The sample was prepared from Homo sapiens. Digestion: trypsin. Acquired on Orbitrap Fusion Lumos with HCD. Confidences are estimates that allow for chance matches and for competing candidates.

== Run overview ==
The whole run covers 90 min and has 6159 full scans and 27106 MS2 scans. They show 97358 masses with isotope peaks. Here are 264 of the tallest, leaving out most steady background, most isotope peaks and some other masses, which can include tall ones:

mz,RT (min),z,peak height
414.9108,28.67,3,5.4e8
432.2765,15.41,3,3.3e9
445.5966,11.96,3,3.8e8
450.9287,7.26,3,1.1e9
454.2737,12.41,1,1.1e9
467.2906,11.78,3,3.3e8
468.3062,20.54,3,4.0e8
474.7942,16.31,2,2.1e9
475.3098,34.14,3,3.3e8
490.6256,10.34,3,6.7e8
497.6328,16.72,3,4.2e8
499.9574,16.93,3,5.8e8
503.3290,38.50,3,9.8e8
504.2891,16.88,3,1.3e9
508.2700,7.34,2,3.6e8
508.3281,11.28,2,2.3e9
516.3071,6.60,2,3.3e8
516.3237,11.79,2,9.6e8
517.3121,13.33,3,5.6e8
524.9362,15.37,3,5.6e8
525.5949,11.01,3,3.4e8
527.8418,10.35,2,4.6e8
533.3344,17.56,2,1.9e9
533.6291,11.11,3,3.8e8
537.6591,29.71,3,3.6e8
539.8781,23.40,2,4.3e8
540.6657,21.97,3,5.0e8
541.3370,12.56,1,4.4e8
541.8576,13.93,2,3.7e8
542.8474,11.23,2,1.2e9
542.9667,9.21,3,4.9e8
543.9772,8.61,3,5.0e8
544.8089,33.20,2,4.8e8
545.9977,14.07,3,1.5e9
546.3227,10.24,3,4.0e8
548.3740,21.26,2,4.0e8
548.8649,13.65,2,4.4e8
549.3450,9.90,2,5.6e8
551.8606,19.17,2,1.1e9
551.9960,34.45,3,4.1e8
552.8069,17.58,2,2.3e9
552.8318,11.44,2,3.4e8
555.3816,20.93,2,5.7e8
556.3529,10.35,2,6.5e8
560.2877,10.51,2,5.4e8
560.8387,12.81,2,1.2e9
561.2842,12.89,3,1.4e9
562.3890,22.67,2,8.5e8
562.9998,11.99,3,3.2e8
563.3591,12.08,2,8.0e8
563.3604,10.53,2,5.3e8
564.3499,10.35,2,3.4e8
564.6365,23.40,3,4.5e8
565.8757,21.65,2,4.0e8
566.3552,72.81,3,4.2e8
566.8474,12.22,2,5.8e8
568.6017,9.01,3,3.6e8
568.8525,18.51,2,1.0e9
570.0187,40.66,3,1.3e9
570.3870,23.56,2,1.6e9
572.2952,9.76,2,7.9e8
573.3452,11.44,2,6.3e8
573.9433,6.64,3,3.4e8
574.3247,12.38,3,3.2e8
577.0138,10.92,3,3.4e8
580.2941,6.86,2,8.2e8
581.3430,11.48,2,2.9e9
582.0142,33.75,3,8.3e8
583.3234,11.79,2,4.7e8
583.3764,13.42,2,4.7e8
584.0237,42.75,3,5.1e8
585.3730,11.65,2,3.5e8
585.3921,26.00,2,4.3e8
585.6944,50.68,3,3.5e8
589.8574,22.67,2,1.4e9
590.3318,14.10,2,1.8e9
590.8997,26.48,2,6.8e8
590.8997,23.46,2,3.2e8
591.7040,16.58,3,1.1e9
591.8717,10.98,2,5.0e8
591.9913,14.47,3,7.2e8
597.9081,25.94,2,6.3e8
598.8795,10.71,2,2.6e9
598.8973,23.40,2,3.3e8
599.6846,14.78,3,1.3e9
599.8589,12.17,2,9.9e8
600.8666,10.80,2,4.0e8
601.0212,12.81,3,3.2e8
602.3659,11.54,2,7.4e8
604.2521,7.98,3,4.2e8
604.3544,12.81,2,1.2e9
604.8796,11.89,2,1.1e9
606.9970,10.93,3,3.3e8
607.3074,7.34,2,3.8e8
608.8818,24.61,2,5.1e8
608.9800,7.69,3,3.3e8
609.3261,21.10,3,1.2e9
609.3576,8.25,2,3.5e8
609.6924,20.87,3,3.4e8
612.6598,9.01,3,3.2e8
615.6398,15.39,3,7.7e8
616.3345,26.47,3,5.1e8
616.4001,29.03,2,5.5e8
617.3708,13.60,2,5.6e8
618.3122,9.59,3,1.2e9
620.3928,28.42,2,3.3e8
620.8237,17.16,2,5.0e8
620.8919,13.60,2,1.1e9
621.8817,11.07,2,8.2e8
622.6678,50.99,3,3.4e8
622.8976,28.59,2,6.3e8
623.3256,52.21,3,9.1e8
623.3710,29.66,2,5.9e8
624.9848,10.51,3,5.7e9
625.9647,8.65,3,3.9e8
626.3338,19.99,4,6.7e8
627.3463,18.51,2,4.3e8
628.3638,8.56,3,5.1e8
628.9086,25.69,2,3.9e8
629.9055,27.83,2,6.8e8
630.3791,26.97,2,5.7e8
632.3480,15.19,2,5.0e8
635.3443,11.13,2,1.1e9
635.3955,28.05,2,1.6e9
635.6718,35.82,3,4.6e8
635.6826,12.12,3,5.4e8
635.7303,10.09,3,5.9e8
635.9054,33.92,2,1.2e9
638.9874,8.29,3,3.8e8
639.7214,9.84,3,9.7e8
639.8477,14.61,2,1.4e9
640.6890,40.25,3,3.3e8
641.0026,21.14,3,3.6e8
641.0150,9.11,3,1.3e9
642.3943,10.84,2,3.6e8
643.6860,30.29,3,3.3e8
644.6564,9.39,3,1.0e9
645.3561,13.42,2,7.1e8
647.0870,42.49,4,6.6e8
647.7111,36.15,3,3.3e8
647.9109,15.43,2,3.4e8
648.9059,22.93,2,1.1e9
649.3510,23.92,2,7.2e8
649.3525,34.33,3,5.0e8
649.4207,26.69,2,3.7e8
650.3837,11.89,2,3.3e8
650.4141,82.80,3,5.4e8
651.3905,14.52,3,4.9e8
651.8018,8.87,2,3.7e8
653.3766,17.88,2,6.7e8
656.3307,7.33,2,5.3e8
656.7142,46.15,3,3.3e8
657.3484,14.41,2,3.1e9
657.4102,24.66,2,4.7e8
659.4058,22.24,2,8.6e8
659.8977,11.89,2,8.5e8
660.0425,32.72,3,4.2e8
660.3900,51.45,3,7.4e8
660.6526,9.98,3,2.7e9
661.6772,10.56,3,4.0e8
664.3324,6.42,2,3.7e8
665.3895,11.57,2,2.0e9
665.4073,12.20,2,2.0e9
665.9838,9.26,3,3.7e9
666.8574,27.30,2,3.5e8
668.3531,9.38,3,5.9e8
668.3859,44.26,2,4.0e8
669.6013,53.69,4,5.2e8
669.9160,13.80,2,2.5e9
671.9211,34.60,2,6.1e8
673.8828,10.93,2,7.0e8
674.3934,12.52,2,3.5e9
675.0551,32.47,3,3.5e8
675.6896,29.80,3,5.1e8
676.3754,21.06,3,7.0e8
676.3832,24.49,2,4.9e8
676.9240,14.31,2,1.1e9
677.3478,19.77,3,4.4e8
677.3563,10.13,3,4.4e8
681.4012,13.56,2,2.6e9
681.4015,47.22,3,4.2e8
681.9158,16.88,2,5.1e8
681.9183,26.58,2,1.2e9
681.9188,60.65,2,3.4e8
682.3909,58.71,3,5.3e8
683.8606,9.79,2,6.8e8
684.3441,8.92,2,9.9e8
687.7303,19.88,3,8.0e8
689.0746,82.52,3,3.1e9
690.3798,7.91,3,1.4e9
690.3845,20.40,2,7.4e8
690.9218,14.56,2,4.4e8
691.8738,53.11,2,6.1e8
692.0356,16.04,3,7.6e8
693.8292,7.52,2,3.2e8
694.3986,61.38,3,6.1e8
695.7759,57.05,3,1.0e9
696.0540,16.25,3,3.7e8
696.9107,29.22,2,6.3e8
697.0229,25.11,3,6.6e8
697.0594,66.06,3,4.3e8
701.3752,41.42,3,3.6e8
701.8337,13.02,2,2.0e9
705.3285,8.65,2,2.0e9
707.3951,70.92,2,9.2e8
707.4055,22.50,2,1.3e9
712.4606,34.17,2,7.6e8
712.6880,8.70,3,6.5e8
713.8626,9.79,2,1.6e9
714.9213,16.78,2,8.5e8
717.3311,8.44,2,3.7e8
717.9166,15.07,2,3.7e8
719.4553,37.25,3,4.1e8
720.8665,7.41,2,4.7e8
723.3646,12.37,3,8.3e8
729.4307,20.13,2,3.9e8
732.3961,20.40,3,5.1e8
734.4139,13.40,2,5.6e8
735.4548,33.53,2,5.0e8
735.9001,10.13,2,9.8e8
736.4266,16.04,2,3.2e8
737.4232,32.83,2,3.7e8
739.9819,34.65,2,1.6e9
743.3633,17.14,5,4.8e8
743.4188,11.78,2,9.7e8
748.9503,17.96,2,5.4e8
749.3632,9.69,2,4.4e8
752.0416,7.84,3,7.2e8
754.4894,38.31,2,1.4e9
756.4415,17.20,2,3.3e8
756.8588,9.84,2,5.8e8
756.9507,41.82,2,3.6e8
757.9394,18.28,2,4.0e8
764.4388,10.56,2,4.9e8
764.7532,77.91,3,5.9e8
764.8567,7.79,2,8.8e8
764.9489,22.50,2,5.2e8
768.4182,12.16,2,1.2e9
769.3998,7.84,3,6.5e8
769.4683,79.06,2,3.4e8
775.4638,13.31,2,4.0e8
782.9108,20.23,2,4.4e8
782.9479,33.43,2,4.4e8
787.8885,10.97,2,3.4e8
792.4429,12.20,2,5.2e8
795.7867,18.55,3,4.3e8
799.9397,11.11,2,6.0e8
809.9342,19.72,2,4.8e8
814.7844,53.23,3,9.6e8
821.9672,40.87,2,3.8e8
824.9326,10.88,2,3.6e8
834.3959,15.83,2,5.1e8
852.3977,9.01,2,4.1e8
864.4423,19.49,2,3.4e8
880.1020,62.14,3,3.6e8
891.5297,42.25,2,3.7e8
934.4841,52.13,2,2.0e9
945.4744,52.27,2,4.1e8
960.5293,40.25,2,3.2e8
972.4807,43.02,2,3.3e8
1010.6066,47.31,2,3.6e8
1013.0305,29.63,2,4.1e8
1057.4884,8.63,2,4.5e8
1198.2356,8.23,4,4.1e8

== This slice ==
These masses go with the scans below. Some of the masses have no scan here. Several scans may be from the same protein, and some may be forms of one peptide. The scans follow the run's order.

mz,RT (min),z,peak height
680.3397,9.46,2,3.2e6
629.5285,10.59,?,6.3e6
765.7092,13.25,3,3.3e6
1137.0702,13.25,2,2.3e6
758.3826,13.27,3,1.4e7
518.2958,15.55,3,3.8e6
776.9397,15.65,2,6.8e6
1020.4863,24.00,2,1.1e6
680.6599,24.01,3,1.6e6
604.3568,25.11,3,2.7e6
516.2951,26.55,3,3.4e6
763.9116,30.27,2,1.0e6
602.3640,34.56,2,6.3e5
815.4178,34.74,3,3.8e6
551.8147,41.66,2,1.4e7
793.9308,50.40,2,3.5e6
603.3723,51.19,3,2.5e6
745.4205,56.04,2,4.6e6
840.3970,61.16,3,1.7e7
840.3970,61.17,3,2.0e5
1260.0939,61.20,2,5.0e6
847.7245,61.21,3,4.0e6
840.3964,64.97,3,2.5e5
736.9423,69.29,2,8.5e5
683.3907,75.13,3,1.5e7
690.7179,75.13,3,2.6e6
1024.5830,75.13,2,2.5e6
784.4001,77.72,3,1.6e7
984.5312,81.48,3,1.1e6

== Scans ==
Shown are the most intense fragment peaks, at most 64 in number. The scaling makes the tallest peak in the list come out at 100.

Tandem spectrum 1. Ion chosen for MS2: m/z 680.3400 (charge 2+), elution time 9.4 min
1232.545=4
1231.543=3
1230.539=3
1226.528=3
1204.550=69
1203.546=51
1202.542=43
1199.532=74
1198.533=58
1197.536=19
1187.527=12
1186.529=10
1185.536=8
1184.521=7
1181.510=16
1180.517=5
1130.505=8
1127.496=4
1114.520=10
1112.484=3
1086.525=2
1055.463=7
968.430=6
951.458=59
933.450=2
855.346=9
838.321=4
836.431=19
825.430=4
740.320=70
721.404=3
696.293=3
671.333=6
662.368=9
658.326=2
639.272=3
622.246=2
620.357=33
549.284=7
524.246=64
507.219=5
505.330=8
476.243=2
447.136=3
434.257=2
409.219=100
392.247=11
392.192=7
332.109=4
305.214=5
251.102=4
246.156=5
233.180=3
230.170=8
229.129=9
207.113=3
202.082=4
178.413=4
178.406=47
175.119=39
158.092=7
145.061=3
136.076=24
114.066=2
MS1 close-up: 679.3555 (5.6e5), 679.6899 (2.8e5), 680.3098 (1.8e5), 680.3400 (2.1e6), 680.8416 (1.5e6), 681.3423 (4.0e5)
Possible sequences:
  [TMTpro]-SIDTDDYAR	confident
Protein: E3 ubiquitin-protein ligase HERC2 (HERC2, O95714)
Identified fragments: imm Y (136.076) | y1-NH3 (158.092) | y1 (175.119) | y2-NH3 (229.129) | y2 (246.156) | whole tag (305.214) | internal-DTD (332.109) | y3-NH3 (392.192) | b1 (392.247) | y3 (409.219) | internal-DTDD (447.136) | b2 (505.330) | y4-NH3 (507.219) | y4 (524.246) | b3 (620.357) | y5-NH3 (622.246) | y5 (639.272) | prec-H2O^2 (671.333) | b4 (721.404) | y6 (740.320) | b5 (836.431) | y7-NH3 (838.321) | y7 (855.346) | b6-H2O (933.450) | b6 (951.458) | y8 (968.430) | a7 (1086.525) | b7 (1114.520)

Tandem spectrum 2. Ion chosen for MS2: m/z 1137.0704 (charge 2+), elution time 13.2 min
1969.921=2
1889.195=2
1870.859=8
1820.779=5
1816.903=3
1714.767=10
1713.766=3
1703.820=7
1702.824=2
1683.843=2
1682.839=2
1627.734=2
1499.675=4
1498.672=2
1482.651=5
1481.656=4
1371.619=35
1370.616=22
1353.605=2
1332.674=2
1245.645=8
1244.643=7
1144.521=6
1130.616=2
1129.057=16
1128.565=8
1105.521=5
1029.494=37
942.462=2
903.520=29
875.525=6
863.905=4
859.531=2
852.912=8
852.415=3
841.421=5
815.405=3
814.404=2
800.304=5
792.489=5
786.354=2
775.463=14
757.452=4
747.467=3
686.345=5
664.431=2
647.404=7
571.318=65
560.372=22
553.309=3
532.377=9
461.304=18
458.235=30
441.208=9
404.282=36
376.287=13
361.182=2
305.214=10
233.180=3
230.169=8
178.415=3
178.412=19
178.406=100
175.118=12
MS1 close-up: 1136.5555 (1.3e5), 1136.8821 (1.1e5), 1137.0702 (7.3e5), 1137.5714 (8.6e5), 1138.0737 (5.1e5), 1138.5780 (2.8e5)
Possible sequences:
  [TMTpro]-VGVSQQPEDSQQDLPGER	confident
Protein: Plexin-B2 (PLXNB2, O15031)
Identified fragments: y1 (175.118) | whole tag (305.214) | y3 (361.182) | a1 (376.287) | b1 (404.282) | y4-NH3 (441.208) | y4 (458.235) | b2 (461.304) | a3 (532.377) | y5-H2O (553.309) | b3 (560.372) | y5 (571.318) | b4 (647.404) | y6 (686.345) | a5 (747.467) | b5-H2O (757.452) | b5 (775.463) | y7 (814.404) | a6 (875.525) | b6 (903.520) | y8 (942.462) | y9 (1029.494) | prec-NH3^2 (1128.565) | prec-NH3^2 13C (1129.057) | y10 (1144.521) | b9 (1244.643) | b9 13C (1245.645) | y12 (1370.616) | y12 13C (1371.619) | y13-NH3 (1481.656) | y13-NH3 13C (1482.651) | y13 (1498.672) | b13 (1702.824) | y15 (1713.766)

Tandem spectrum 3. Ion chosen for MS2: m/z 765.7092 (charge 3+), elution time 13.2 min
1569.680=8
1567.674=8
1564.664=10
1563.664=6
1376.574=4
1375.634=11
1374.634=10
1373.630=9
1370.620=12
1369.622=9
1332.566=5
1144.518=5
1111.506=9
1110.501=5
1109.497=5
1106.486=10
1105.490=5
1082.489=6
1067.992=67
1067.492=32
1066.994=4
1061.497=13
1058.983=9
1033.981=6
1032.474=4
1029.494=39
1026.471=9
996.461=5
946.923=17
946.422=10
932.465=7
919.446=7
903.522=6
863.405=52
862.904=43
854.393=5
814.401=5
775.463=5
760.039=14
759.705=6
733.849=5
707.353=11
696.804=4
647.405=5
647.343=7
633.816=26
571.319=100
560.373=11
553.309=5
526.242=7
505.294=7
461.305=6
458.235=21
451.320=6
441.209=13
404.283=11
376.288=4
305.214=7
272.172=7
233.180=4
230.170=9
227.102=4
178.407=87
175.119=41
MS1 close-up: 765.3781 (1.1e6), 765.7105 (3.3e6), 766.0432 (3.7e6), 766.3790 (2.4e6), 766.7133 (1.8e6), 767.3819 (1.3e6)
Compared with scan 2, the neutral mass is about 21.98 Da heavier. Recurring here: scan 2's b5, b6, y1, y4, y5, y7, y9 and y10.
Possible sequences:
  [TMTpro]-VGVSQQPEDSQQDLPGER, carrying a sodium ion in place of a proton (+21.982 Da) at an undetermined site	fairly confident
Protein: Plexin-B2 (PLXNB2, O15031)
Identified fragments: y1 (175.119) | whole tag (305.214) | a1 (376.288) | b1 (404.283) | y4-NH3 (441.209) | y4 (458.235) | b2 (461.305) | y5-H2O (553.309) | b3 (560.373) | y5 (571.319) | b4 (647.405) | y12^2 (696.804) | prec-H2O^3 (759.705) | prec-NH3^3 (760.039) | b5 (775.463) | y7 (814.401) | b6 (903.522) | y17^2 (946.422) | y17^2 13C (946.923) | y9 (1029.494) | y10 (1144.518)

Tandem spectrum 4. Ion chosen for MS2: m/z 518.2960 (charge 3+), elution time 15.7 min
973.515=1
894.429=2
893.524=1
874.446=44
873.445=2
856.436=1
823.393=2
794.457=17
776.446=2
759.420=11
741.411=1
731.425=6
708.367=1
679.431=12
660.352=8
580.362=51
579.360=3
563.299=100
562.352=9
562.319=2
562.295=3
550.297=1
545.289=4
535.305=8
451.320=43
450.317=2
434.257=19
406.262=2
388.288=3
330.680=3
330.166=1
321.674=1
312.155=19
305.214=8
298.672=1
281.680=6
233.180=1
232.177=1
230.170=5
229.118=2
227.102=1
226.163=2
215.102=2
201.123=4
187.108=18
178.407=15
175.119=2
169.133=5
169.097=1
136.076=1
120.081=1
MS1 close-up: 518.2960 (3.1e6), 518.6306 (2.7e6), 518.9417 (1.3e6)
Possible sequences:
  [TMTpro]-EEPVDVEK[TMTpro]	confident
Protein: E3 ubiquitin-protein ligase HERC2 (HERC2, O95714) (or a close relative)
Identified fragments: internal-VD-CO (187.108) | internal-VE-CO (201.123) | internal-VD (215.102) | y1^2 (226.163) | internal-EP (227.102) | internal-VE (229.118) | y2-H2O^2 (281.680) | whole tag (305.214) | internal-PVD (312.155) | a1 (406.262) | b1 (434.257) | y1 (451.320) | a2 (535.305) | b2-H2O (545.289) | y2-H2O (562.352) | b2 (563.299) | y2 (580.362) | b3 (660.352) | y3 (679.431) | a4 (731.425) | b4-H2O (741.411) | b4 (759.420) | y4-H2O (776.446) | y4 (794.457) | b5-H2O (856.436) | b5 (874.446) | y5 (893.524) | b6 (973.515)

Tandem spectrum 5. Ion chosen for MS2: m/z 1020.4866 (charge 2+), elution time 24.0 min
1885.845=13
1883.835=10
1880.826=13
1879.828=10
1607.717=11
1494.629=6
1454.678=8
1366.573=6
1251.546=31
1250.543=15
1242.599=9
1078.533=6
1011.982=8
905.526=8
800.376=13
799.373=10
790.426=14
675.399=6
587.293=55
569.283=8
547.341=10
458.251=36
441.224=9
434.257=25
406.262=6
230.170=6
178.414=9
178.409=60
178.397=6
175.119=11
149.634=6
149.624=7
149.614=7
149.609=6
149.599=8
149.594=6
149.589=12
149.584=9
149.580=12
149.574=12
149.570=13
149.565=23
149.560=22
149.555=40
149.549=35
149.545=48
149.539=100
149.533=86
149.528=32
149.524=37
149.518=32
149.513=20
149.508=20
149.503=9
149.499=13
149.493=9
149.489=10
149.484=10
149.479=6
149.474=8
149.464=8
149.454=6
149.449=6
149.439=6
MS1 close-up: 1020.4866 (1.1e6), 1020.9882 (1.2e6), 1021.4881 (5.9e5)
Possible sequences:
  [TMTpro]-ELQDNSSYPDEPWR	confident
Protein: RalBP1-associated Eps domain-containing protein 2 (REPS2, Q8NFH8)
Identified fragments: y1 (175.119) | a1 (406.262) | b1 (434.257) | y3-NH3 (441.224) | y3 (458.251) | b2 (547.341) | y4-H2O (569.283) | y4 (587.293) | b3 (675.399) | b4 (790.426) | y6 (799.373) | b7 (1078.533) | y10 (1250.543)

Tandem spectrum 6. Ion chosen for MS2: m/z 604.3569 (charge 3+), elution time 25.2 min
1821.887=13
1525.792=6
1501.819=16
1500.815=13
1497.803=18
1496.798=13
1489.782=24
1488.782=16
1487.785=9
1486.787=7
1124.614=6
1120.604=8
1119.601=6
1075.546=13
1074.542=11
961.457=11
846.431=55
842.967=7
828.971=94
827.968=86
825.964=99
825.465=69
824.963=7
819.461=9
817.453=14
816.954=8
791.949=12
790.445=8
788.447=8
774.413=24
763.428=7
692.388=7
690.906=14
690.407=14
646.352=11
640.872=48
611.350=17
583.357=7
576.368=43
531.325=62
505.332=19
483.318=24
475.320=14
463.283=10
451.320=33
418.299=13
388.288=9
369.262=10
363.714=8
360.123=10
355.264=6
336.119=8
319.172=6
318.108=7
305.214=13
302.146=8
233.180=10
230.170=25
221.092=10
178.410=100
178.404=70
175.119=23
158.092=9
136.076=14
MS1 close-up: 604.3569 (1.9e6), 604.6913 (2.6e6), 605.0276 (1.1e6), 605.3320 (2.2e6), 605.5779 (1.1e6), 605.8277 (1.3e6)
Possible sequences:
  [TMTpro]-K[TMTpro]LDAEDVIGSR	confident
Protein: Proliferation marker protein Ki-67 (MKI67, P46013)
Identified fragments: y1-NH3 (158.092) | y1 (175.119) | y3-NH3 (302.146) | whole tag (305.214) | y3 (319.172) | b1^2 (369.262) | b3^2 (483.318) | y5 (531.325) | b5^2 (583.357) | b6^2 (640.872) | y6 (646.352) | b7^2 (690.407) | b7^2 13C (690.906) | y8 (846.431) | y9 (961.457) | y10 (1074.542) | y10 13C (1075.546)

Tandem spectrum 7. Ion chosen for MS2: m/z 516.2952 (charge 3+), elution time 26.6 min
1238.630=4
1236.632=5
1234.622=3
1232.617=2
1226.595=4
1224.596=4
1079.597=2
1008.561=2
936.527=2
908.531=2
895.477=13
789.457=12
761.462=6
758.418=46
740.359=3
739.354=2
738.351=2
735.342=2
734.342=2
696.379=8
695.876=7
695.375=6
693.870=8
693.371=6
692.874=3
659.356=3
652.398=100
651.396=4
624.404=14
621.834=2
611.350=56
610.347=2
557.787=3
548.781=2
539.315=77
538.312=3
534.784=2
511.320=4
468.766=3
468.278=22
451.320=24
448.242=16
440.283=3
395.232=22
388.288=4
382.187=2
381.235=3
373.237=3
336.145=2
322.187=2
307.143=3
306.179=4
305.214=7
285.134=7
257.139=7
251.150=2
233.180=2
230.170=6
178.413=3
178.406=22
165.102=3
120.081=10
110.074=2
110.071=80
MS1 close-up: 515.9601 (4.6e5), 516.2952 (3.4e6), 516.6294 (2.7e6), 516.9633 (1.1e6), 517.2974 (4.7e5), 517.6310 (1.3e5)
Possible sequences:
  [TMTpro]-YAIHFC[Carbamidomethyl]K[TMTpro]	confident
Protein: E3 ubiquitin-protein ligase HERC2 (HERC2, O95714)
Identified fragments: imm H (110.071) | imm F (120.081) | internal-IH (251.150) | internal-HF-CO (257.139) | internal-HF (285.134) | whole tag (305.214) | y2^2 (306.179) | internal-AIH (322.187) | b4^2 (395.232) | a1 (440.283) | y4^2 (448.242) | y1 (451.320) | b1 (468.278) | b5^2 (468.766) | a2 (511.320) | b2 (539.315) | b6^2 (548.781) | y2 (611.350) | a3 (624.404) | b3 (652.398) | y3 (758.418) | a4 (761.462) | b4 (789.457) | y4 (895.477) | a5 (908.531) | b5 (936.527) | y5 (1008.561) | y6 (1079.597)

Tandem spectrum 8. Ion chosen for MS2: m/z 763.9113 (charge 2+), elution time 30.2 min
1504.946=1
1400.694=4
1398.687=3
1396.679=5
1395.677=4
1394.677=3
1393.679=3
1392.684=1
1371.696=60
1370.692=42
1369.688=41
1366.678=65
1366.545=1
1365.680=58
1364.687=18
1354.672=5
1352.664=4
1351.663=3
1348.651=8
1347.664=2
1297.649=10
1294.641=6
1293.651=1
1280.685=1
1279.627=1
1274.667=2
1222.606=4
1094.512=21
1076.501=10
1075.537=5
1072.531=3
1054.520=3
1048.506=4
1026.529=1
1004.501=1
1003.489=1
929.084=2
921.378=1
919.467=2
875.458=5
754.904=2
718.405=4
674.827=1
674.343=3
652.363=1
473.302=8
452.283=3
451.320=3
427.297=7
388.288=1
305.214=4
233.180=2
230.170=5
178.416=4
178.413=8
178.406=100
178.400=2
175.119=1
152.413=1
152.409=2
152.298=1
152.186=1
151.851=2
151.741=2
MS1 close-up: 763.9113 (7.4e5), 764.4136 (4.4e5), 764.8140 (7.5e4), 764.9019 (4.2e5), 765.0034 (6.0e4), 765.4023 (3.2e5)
Possible sequences:
  [TMTpro]-FAEC[Carbamidomethyl]LEK[TMTpro] with a sodium ion in place of a proton (+21.982 Da) (unlocalised)	tentative
Protein: Serine/arginine repetitive matrix protein 1 (SRRM1, Q8IYB3), if the peptide is right
Identified fragments: whole tag (305.214) | y1 (451.320) | b1 (452.283) | b3 (652.363) | prec-H2O^2 (754.904) | y4 (875.458) | y5 (1004.501) | a6 (1048.506) | y6 (1075.537) | b6 (1076.501)

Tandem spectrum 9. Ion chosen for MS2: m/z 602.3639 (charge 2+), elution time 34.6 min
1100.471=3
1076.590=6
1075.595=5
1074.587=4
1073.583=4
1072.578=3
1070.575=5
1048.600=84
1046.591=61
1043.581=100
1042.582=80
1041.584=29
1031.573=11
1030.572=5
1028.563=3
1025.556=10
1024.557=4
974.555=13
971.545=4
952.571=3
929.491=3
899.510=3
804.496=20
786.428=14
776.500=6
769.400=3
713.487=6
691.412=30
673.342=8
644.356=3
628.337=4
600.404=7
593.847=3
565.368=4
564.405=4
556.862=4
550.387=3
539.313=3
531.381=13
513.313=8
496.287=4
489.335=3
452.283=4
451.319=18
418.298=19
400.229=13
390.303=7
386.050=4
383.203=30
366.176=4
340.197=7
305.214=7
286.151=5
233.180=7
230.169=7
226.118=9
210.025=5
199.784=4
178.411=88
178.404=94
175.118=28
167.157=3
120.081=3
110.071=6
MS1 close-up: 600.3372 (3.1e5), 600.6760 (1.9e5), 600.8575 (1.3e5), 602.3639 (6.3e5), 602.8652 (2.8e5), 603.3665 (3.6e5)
Possible sequences:
  [TMTpro]-ILC[Carbamidomethyl]LPQR	confident
Protein: RNA-binding protein 41 (RBM41, Q96IZ5)
Identified fragments: y1 (175.118) | y2-NH3 (286.151) | whole tag (305.214) | y3-NH3 (383.203) | a1 (390.303) | y3 (400.229) | b1 (418.298) | y4-NH3 (496.287) | y4 (513.313) | b2 (531.381) | prec-NH3^2 (593.847) | y5 (673.342) | b3 (691.412) | y6-NH3 (769.400) | a4 (776.500) | y6 (786.428) | b4 (804.496)

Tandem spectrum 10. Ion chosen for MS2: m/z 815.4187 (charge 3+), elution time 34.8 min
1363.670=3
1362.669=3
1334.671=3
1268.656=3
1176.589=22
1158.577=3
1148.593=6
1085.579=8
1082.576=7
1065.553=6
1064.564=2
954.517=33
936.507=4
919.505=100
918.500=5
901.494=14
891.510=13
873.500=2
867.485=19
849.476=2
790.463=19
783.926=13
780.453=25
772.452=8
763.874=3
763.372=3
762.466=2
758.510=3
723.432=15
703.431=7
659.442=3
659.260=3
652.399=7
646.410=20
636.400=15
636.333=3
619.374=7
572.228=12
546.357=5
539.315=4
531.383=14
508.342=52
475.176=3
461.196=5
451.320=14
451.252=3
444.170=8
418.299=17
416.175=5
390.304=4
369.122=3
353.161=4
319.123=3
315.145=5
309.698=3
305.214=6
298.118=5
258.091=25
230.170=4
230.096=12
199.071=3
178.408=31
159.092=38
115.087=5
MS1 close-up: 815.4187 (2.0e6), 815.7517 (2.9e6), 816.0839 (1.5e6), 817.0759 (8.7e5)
Possible sequences:
  [TMTpro]-LIDGSEPC[Carbamidomethyl]WQSSGSQGK[TMTpro]	confident
Protein: E3 ubiquitin-protein ligase HERC2 (HERC2, O95714)
Identified fragments: imm W (159.092) | internal-PC[Carbamidomethyl]-CO (230.096) | internal-PC[Carbamidomethyl] (258.091) | whole tag (305.214) | internal-WQ (315.145) | internal-SSGS (319.123) | a1 (390.304) | b1 (418.299) | internal-PC[Carbamidomethyl]W (444.170) | y1 (451.320) | internal-C[Carbamidomethyl]WQ (475.176) | y2 (508.342) | b2 (531.383) | internal-PC[Carbamidomethyl]WQ (572.228) | y3-NH3 (619.374) | y3 (636.400) | b3 (646.410) | internal-PC[Carbamidomethyl]WQS (659.260) | b4 (703.431) | y4 (723.432) | a5 (762.466) | y11^2 (763.372) | y11^2 13C (763.874) | b5-H2O (772.452) | y5 (780.453) | b5 (790.463) | y6-H2O (849.476) | y6 (867.485) | a6 (891.510) | b6-H2O (901.494) | b6 (919.505) | y7-H2O (936.507) | y7 (954.517) | y8-H2O (1064.564) | y8-NH3 (1065.553) | y8 (1082.576) | a8 (1148.593) | b8-H2O (1158.577) | b8 (1176.589) | y9 (1268.656) | a9 (1334.671) | b9 (1362.669) | b9 13C (1363.670)

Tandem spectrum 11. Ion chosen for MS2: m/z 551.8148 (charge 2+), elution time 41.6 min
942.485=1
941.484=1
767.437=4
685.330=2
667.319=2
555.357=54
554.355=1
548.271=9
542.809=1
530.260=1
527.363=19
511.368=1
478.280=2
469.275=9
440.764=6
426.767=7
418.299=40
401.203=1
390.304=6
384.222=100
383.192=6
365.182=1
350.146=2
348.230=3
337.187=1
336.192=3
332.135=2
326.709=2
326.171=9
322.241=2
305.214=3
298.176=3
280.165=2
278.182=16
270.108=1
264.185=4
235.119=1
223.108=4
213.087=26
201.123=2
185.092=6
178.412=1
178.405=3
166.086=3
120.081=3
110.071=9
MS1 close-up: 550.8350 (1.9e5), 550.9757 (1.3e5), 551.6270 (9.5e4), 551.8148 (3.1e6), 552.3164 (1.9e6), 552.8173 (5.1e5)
Possible sequences:
  [TMTpro]-LHPDLGF	confident
Protein: Sec1 family domain-containing protein 2 (SCFD2, Q8WU76)
Identified fragments: imm H (110.071) | imm F (120.081) | y1 (166.086) | internal-PD-CO (185.092) | internal-PD (213.087) | y2 (223.108) | internal-HP (235.119) | whole tag (305.214) | internal-PDL (326.171) | y3 (336.192) | internal-HPD (350.146) | internal-PDLG (383.192) | b4^2 (384.222) | a1 (390.304) | b1 (418.299) | b5^2 (440.764) | b6^2 (469.275) | a2 (527.363) | y5-H2O (530.260) | prec-H2O^2 (542.809) | y5 (548.271) | b2 (555.357) | y6-H2O (667.319) | y6 (685.330) | b4 (767.437)

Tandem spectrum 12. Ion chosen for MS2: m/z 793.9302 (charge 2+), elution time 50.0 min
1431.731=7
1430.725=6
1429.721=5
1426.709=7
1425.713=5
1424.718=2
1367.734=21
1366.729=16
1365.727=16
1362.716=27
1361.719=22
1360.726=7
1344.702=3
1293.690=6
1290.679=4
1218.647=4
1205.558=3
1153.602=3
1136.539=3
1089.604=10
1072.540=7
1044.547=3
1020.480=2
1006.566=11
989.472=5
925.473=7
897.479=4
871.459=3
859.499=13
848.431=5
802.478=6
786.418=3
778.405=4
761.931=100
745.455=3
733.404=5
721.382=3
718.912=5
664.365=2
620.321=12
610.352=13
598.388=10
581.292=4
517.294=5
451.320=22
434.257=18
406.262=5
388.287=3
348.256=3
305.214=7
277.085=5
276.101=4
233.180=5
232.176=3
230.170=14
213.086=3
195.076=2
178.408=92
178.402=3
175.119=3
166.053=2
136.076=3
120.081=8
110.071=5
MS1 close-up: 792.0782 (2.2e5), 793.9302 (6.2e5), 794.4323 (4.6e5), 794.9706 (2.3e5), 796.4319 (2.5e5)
Possible sequences:
  [TMTpro]-EM[Oxidation]FGGFFK[TMTpro]	confident
Protein: Sorting nexin-5 (SNX5, Q9Y5X3)
Identified fragments: imm F (120.081) | whole tag (305.214) | a1 (406.262) | b1 (434.257) | y1 (451.320) | b2-CH4SO (517.294) | b2 (581.292) | y2 (598.388) | b3-CH4SO (664.365) | b4-CH4SO (721.382) | y3 (745.455) | prec-CH4SO^2 (761.931) | b5-CH4SO (778.405) | y4 (802.478) | y5 (859.499) | b6-CH4SO (925.473) | b6 (989.472) | y6 (1006.566) | b7-CH4SO (1072.540) | y7-CH4SO (1089.604) | b7 (1136.539) | y7 (1153.602)

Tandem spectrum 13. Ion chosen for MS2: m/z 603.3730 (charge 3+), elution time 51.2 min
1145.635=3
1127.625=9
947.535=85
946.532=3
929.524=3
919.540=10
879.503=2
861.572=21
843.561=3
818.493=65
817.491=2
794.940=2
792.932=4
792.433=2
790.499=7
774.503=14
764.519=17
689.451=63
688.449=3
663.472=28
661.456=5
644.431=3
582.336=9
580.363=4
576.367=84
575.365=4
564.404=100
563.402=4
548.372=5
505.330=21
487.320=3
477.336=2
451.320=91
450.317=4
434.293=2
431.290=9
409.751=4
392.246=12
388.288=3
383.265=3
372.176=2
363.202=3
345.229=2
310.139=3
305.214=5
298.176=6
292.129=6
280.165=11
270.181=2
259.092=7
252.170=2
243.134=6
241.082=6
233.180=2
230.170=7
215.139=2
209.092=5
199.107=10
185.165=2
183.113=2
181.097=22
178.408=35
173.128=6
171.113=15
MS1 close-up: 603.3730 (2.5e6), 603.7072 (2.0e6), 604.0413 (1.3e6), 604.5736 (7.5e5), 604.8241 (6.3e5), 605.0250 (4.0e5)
Possible sequences:
  [TMTpro]-SLALEEPTVIK[TMTpro]	confident
Protein: Sorting nexin-5 (SNX5, Q9Y5X3)
Identified fragments: internal-PT-CO (171.113) | internal-PT-H2O (181.097) | internal-PT (199.107) | internal-LE-CO (215.139) | internal-EE-H2O (241.082) | internal-LE (243.134) | internal-EE (259.092) | internal-PTV-H2O (280.165) | internal-PTV (298.176) | whole tag (305.214) | internal-LEE (372.176) | b1 (392.246) | y5^2 (431.290) | y1-NH3 (434.293) | y1 (451.320) | a2 (477.336) | b2-H2O (487.320) | b2 (505.330) | a3 (548.372) | y2 (564.404) | b3 (576.367) | a4 (661.456) | y3 (663.472) | b4 (689.451) | y4 (764.519) | a5 (790.499) | b5 (818.493) | y5-H2O (843.561) | y5 (861.572) | a6 (919.540) | b6-H2O (929.524) | b6 (947.535) | b8-H2O (1127.625) | b8 (1145.635)

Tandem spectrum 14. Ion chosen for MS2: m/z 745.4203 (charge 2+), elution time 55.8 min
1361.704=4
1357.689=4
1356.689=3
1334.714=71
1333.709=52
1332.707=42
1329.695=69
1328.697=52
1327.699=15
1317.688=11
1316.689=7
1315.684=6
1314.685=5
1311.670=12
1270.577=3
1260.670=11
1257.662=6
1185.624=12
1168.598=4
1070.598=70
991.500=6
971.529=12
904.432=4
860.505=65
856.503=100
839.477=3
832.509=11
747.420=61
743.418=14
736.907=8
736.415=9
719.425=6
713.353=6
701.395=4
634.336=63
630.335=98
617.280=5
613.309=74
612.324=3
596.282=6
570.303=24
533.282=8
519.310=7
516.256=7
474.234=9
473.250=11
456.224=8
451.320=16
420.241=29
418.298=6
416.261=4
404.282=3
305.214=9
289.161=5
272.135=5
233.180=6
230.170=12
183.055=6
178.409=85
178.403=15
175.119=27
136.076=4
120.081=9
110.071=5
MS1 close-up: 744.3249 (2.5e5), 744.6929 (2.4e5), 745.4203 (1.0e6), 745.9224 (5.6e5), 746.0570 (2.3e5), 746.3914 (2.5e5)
Possible sequences:
  [TMTpro]-DVDLIPPFNR	confident
Protein: E3 ubiquitin-protein ligase HERC2 (HERC2, O95714) (or a close relative)
Identified fragments: imm F (120.081) | y1 (175.119) | y2-NH3 (272.135) | y2 (289.161) | whole tag (305.214) | b1 (420.241) | internal-PPFN (456.224) | y4-NH3 (516.256) | b2 (519.310) | y4 (533.282) | y5-NH3 (613.309) | y5 (630.335) | b3 (634.336) | a4 (719.425) | prec-H2O^2 (736.415) | prec-NH3^2 (736.907) | y6 (743.418) | b4 (747.420) | a5 (832.509) | y7-NH3 (839.477) | y7 (856.503) | b5 (860.505) | y8 (971.529) | y9 (1070.598)

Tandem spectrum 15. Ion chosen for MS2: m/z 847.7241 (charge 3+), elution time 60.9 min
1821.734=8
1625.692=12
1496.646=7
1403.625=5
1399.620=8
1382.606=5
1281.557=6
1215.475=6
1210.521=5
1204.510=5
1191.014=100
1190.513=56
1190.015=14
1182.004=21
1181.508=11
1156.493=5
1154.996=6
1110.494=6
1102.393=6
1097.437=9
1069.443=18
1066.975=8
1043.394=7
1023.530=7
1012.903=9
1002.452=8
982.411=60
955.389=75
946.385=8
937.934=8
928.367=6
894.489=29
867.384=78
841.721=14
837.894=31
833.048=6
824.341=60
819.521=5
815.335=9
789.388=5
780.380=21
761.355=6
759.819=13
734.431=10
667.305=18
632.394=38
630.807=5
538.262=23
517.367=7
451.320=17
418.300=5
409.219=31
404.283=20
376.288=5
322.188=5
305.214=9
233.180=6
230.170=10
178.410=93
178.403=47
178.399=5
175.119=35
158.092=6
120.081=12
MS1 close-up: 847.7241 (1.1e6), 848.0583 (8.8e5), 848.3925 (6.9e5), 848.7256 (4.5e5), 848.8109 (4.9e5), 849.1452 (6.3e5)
Possible sequences:
  [TMTpro]-VIDFDENTALDDAEEESFR with a sodium ion in place of a proton (+21.982 Da) (unlocalised)	fairly confident
Protein: Reticulocalbin-2 (RCN2, Q14257)
Identified fragments: imm F (120.081) | y1-NH3 (158.092) | y1 (175.119) | whole tag (305.214) | y2 (322.188) | a1 (376.288) | b1 (404.283) | y3 (409.219) | b2 (517.367) | y4 (538.262) | b3 (632.394) | y5 (667.305) | y14-H2O^2 (815.335) | y14^2 (824.341) | prec-H2O^3 (841.721) | y7 (867.384) | b5 (894.489) | y16-H2O^2 (946.385) | y16^2 (955.389) | y8 (982.411) | y17^2 (1012.903) | y18^2 (1069.443) | y9 (1097.437) | y10 (1210.521) | y11 (1281.557) | y12 (1382.606) | y13 (1496.646)

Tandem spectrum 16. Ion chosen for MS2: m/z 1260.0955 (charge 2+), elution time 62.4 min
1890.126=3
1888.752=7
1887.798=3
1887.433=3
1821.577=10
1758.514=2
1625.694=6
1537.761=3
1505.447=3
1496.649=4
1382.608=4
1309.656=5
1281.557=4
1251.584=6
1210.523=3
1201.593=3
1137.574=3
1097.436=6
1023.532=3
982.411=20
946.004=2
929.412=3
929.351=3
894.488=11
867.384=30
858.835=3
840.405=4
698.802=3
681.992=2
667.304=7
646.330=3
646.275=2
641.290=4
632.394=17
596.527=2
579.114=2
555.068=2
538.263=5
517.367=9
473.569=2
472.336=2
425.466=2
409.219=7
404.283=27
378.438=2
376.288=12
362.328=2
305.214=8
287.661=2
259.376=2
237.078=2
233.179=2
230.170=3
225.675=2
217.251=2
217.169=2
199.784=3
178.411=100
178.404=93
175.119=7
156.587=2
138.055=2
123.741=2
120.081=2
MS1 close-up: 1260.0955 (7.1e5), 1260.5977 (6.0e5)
Relative to scan 15, this peptide measures about 21.97 Da lighter. Recurring here: scan 15's y5, y7, y8, y9, y10, y11, y12 and y13.
Possible sequences:
  [TMTpro]-VIDFDENTALDDAEEESFR	confident
Protein: Reticulocalbin-2 (RCN2, Q14257)
Identified fragments: imm F (120.081) | y1 (175.119) | whole tag (305.214) | a1 (376.288) | b1 (404.283) | y3 (409.219) | b2 (517.367) | y4 (538.263) | b3 (632.394) | y5 (667.304) | y7 (867.384) | b5 (894.488) | y8 (982.411) | b6 (1023.532) | y9 (1097.436) | b7 (1137.574) | y10 (1210.523) | prec-NH3^2 (1251.584) | y11 (1281.557) | b9 (1309.656) | y12 (1382.608) | y13 (1496.649) | b11 (1537.761) | y14 (1625.694) | y16 (1887.798)

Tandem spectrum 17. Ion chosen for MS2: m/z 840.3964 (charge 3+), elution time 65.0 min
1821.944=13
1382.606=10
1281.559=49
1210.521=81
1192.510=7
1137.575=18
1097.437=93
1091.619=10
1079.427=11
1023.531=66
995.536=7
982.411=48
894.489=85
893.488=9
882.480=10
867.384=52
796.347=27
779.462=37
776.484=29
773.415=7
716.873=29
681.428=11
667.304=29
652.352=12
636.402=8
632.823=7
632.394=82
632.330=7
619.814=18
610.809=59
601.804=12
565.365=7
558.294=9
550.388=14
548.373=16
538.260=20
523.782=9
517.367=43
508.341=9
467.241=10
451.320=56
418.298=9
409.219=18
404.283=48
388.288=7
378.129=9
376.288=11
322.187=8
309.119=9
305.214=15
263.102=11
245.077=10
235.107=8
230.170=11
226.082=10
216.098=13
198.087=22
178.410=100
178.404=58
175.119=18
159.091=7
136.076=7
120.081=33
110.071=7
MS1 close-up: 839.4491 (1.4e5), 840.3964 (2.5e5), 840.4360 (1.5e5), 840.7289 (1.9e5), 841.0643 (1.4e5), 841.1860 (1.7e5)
The same neutral mass as scan 16, at another charge, but 3 min later. Recurring here: that scan's y4, y5, y7, y8, y9, y10, y11 and y12.
Possible sequences:
  [TMTpro]-VIDFDENTALDDAEEESFR	confident
Protein: Reticulocalbin-2 (RCN2, Q14257)
Identified fragments: imm F (120.081) | y1 (175.119) | internal-NT-H2O (198.087) | internal-NT (216.098) | internal-SF (235.107) | internal-DE (245.077) | internal-DF (263.102) | whole tag (305.214) | y2 (322.187) | a1 (376.288) | internal-DFD (378.129) | b1 (404.283) | y3 (409.219) | b2 (517.367) | y4 (538.260) | b3 (632.394) | y5 (667.304) | b4 (779.462) | y6 (796.347) | y7 (867.384) | b5 (894.489) | y8 (982.411) | a6 (995.536) | b6 (1023.531) | y9-H2O (1079.427) | y9 (1097.437) | b7 (1137.575) | y10-H2O (1192.510) | y10 (1210.521) | y11 (1281.559) | y12 (1382.606)

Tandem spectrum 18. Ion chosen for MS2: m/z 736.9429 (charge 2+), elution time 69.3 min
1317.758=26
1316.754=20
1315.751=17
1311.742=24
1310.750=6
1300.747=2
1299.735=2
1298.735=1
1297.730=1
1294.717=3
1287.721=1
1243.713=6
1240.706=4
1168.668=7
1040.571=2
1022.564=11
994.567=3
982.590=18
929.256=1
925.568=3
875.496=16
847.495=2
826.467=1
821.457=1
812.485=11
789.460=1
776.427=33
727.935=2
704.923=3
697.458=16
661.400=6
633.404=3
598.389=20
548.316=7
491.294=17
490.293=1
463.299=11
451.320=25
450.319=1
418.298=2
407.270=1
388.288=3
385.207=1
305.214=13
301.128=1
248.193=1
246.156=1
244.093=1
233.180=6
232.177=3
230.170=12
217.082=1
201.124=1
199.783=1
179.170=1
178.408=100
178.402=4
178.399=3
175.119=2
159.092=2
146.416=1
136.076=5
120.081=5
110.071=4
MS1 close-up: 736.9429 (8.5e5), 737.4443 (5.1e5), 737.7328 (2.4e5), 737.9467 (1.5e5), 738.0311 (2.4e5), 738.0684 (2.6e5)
Possible sequences:
  [TMTpro]-WGLDVFK[TMTpro]	confident
Protein: 3',5'-cyclic-AMP phosphodiesterase 4C (PDE4C, Q08493)
Identified fragments: imm F (120.081) | imm W (159.092) | whole tag (305.214) | internal-GLDV (385.207) | y1 (451.320) | a1 (463.299) | b1 (491.294) | b2 (548.316) | y2 (598.389) | a3 (633.404) | b3 (661.400) | y3 (697.458) | prec-H2O^2 (727.935) | b4 (776.427) | y4 (812.485) | a5 (847.495) | b5 (875.496) | y5 (925.568) | y6 (982.590) | a6 (994.567) | b6 (1022.564)

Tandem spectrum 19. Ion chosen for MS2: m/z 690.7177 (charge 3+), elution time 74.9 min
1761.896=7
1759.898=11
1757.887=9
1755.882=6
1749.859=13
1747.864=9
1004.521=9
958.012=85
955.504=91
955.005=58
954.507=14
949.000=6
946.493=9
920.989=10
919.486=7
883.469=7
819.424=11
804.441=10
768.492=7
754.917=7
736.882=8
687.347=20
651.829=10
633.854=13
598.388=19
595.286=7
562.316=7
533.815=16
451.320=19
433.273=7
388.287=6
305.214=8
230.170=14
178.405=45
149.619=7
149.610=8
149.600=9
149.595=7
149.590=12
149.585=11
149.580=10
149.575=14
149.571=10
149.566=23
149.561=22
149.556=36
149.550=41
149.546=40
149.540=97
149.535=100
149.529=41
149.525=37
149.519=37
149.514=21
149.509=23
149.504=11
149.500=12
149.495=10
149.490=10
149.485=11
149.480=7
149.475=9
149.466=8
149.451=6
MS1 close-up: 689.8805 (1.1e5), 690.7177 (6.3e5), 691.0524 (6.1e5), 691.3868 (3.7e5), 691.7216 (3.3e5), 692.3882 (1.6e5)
Possible sequences: not identified

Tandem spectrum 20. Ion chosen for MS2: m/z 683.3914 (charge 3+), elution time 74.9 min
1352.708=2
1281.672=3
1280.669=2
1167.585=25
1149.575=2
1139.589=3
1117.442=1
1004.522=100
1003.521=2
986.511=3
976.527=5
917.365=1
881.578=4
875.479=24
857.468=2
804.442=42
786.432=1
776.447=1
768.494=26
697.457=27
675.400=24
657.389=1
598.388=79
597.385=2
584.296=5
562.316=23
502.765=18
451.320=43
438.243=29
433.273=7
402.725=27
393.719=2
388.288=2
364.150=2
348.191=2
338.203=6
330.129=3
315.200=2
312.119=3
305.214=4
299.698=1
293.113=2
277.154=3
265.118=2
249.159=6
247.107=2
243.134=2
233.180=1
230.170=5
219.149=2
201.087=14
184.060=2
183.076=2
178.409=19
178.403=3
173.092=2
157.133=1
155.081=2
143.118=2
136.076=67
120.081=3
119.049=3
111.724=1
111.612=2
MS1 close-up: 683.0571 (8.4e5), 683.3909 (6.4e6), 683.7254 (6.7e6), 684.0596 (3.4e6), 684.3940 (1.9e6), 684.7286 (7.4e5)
Possible sequences:
  [TMTpro]-QELEAEYLAVFK[TMTpro]	confident
Protein: Sorting nexin-5 (SNX5, Q9Y5X3)
Identified fragments: imm F (120.081) | imm Y (136.076) | internal-EA-CO (173.092) | internal-EA-H2O (183.076) | internal-EA (201.087) | internal-EL (243.134) | internal-YL-CO (249.159) | internal-EY-CO (265.118) | internal-YL (277.154) | internal-EY (293.113) | y2^2 (299.698) | whole tag (305.214) | internal-EAE-H2O (312.119) | internal-EAE (330.129) | internal-YLA (348.191) | internal-AEY (364.150) | b1 (433.273) | y1 (451.320) | b2 (562.316) | y2 (598.388) | b3-H2O (657.389) | b3 (675.400) | y3 (697.457) | y4 (768.494) | a4 (776.447) | b4-H2O (786.432) | b4 (804.442) | b5-H2O (857.468) | b5 (875.479) | y5 (881.578) | a6 (976.527) | b6-H2O (986.511) | b6 (1004.522) | a7 (1139.589) | b7-H2O (1149.575) | b7 (1167.585) | b8 (1280.669) | b8 13C (1281.672)

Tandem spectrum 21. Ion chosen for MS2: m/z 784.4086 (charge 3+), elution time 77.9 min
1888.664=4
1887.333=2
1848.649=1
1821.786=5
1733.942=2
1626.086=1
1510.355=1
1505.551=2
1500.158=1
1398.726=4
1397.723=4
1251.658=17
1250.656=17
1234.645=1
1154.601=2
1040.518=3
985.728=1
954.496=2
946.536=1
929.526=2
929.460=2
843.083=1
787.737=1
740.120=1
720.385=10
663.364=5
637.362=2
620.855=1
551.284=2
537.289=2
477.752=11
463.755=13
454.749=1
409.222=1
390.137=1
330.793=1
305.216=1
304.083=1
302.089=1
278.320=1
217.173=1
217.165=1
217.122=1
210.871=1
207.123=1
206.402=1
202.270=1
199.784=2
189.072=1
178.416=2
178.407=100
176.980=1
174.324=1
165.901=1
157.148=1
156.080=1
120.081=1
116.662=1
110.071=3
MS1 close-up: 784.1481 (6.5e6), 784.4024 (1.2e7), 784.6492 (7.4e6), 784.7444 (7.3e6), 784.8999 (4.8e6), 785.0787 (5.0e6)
Possible sequences:
  [TMTpro]-SGVDGPHFPLSLSTC[Carbamidomethyl]LFGR	fairly confident
Protein: Proliferation marker protein Ki-67 (MKI67, P46013)
Identified fragments: imm H (110.071) | imm F (120.081) | whole tag (305.216) | b7^2 (477.752) | b8^2 (551.284) | b4 (663.364) | b5 (720.385) | b7 (954.496) | y9 (1040.518) | y11 (1250.656) | y11 13C (1251.658) | y12 (1397.723) | b11 (1398.726)

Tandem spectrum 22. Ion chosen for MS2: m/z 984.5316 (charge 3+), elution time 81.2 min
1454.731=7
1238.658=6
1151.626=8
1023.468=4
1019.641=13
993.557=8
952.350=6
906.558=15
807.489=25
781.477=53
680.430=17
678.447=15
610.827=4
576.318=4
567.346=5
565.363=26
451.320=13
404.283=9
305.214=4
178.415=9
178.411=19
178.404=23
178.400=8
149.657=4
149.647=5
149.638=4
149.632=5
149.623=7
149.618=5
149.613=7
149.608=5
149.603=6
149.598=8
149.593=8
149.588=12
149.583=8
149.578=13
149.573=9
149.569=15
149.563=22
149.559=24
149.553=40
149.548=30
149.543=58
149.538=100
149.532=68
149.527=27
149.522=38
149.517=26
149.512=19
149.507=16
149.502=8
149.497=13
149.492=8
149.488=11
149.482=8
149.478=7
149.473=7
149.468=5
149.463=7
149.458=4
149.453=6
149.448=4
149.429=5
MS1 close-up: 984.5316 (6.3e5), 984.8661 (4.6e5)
Possible sequences:
  [TMTpro]-VYLTPDGTSSEYDSILVEINK[TMTpro]	confident
Protein: Plexin-B2 (PLXNB2, O15031)
Identified fragments: whole tag (305.214) | b1 (404.283) | y1 (451.320) | y2 (565.363) | b2 (567.346) | y3 (678.447) | b3 (680.430) | b4 (781.477) | y4 (807.489) | y5 (906.558) | b6 (993.557) | y6 (1019.641) | b8 (1151.626) | b9 (1238.658) | b11 (1454.731)

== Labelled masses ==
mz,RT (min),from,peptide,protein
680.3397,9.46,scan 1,[TMTpro]-SIDTDDYAR,HERC2
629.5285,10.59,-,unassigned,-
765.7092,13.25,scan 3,[TMTpro]-VGVSQQPEDSQQDLPGER with a sodium ion in place of a proton (+21.982 Da); the site is not settled,PLXNB2
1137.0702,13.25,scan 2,[TMTpro]-VGVSQQPEDSQQDLPGER,PLXNB2
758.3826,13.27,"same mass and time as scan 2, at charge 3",[TMTpro]-VGVSQQPEDSQQDLPGER,PLXNB2
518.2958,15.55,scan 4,[TMTpro]-EEPVDVEK[TMTpro],HERC2 (or a close relative)
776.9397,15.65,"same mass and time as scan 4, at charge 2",[TMTpro]-EEPVDVEK[TMTpro],HERC2 (or a close relative)
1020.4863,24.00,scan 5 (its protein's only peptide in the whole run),[TMTpro]-ELQDNSSYPDEPWR,REPS2 (rests on one peptide)
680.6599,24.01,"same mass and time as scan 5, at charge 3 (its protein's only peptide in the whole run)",[TMTpro]-ELQDNSSYPDEPWR,REPS2 (rests on one peptide)
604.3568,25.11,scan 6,[TMTpro]-K[TMTpro]LDAEDVIGSR,MKI67
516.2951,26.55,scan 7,[TMTpro]-YAIHFC[Carbamidomethyl]K[TMTpro],HERC2
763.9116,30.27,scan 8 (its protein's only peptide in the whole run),"[TMTpro]-FAEC[Carbamidomethyl]LEK[TMTpro] and a sodium ion in place of a proton (+21.982 Da), position not fixed by the fragments (only a guess)","SRRM1, if the peptide is right (rests on one peptide)"
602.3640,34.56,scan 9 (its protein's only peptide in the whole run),[TMTpro]-ILC[Carbamidomethyl]LPQR,RBM41 (rests on one peptide)
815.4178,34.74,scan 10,[TMTpro]-LIDGSEPC[Carbamidomethyl]WQSSGSQGK[TMTpro],HERC2
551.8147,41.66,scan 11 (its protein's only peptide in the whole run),[TMTpro]-LHPDLGF,SCFD2 (rests on one peptide)
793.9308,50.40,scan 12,[TMTpro]-EM[Oxidation]FGGFFK[TMTpro],SNX5
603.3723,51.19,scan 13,[TMTpro]-SLALEEPTVIK[TMTpro],SNX5
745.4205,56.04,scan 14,[TMTpro]-DVDLIPPFNR,HERC2 (or a close relative)
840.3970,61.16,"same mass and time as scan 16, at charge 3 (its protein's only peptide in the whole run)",[TMTpro]-VIDFDENTALDDAEEESFR,RCN2 (rests on one peptide)
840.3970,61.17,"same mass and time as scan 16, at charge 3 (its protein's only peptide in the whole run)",[TMTpro]-VIDFDENTALDDAEEESFR,RCN2 (rests on one peptide)
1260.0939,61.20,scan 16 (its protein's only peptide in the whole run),[TMTpro]-VIDFDENTALDDAEEESFR,RCN2 (rests on one peptide)
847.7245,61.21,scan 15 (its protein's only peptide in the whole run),"[TMTpro]-VIDFDENTALDDAEEESFR, carrying a sodium ion in place of a proton (+21.982 Da) at an undetermined site",RCN2 (rests on one peptide)
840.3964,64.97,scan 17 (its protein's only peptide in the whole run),[TMTpro]-VIDFDENTALDDAEEESFR,RCN2 (rests on one peptide)
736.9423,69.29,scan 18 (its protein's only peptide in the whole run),[TMTpro]-WGLDVFK[TMTpro],PDE4C (rests on one peptide)
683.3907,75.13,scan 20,[TMTpro]-QELEAEYLAVFK[TMTpro],SNX5
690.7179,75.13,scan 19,unassigned,-
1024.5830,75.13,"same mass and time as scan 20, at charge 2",[TMTpro]-QELEAEYLAVFK[TMTpro],SNX5
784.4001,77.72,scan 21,[TMTpro]-SGVDGPHFPLSLSTC[Carbamidomethyl]LFGR,MKI67
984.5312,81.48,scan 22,[TMTpro]-VYLTPDGTSSEYDSILVEINK[TMTpro],PLXNB2

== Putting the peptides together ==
- Scans 1, 4, 7, 10 and 14: 5 peptides of E3 ubiquitin-protein ligase HERC2 (HERC2, O95714). These scans cover residues 1646-1653, 1716-1725, 2801-2817 and 4783-4798 of its 4834 residues. 2 of the peptides could also come from a close relative.
- Scans 2, 3 and 22: 2 peptides of Plexin-B2 (PLXNB2, O15031). These scans cover residues 418-438 and 1561-1578 of its 1838 residues.
- Scans 6 and 21: 2 peptides of Proliferation marker protein Ki-67 (MKI67, P46013). These scans cover residues 13-31 and 2892-2902 of its 3256 residues.
- Scans 12, 13 and 20: 3 peptides of Sorting nexin-5 (SNX5, Q9Y5X3). These scans cover residues 126-137, 181-188 and 253-263 of its 404 residues.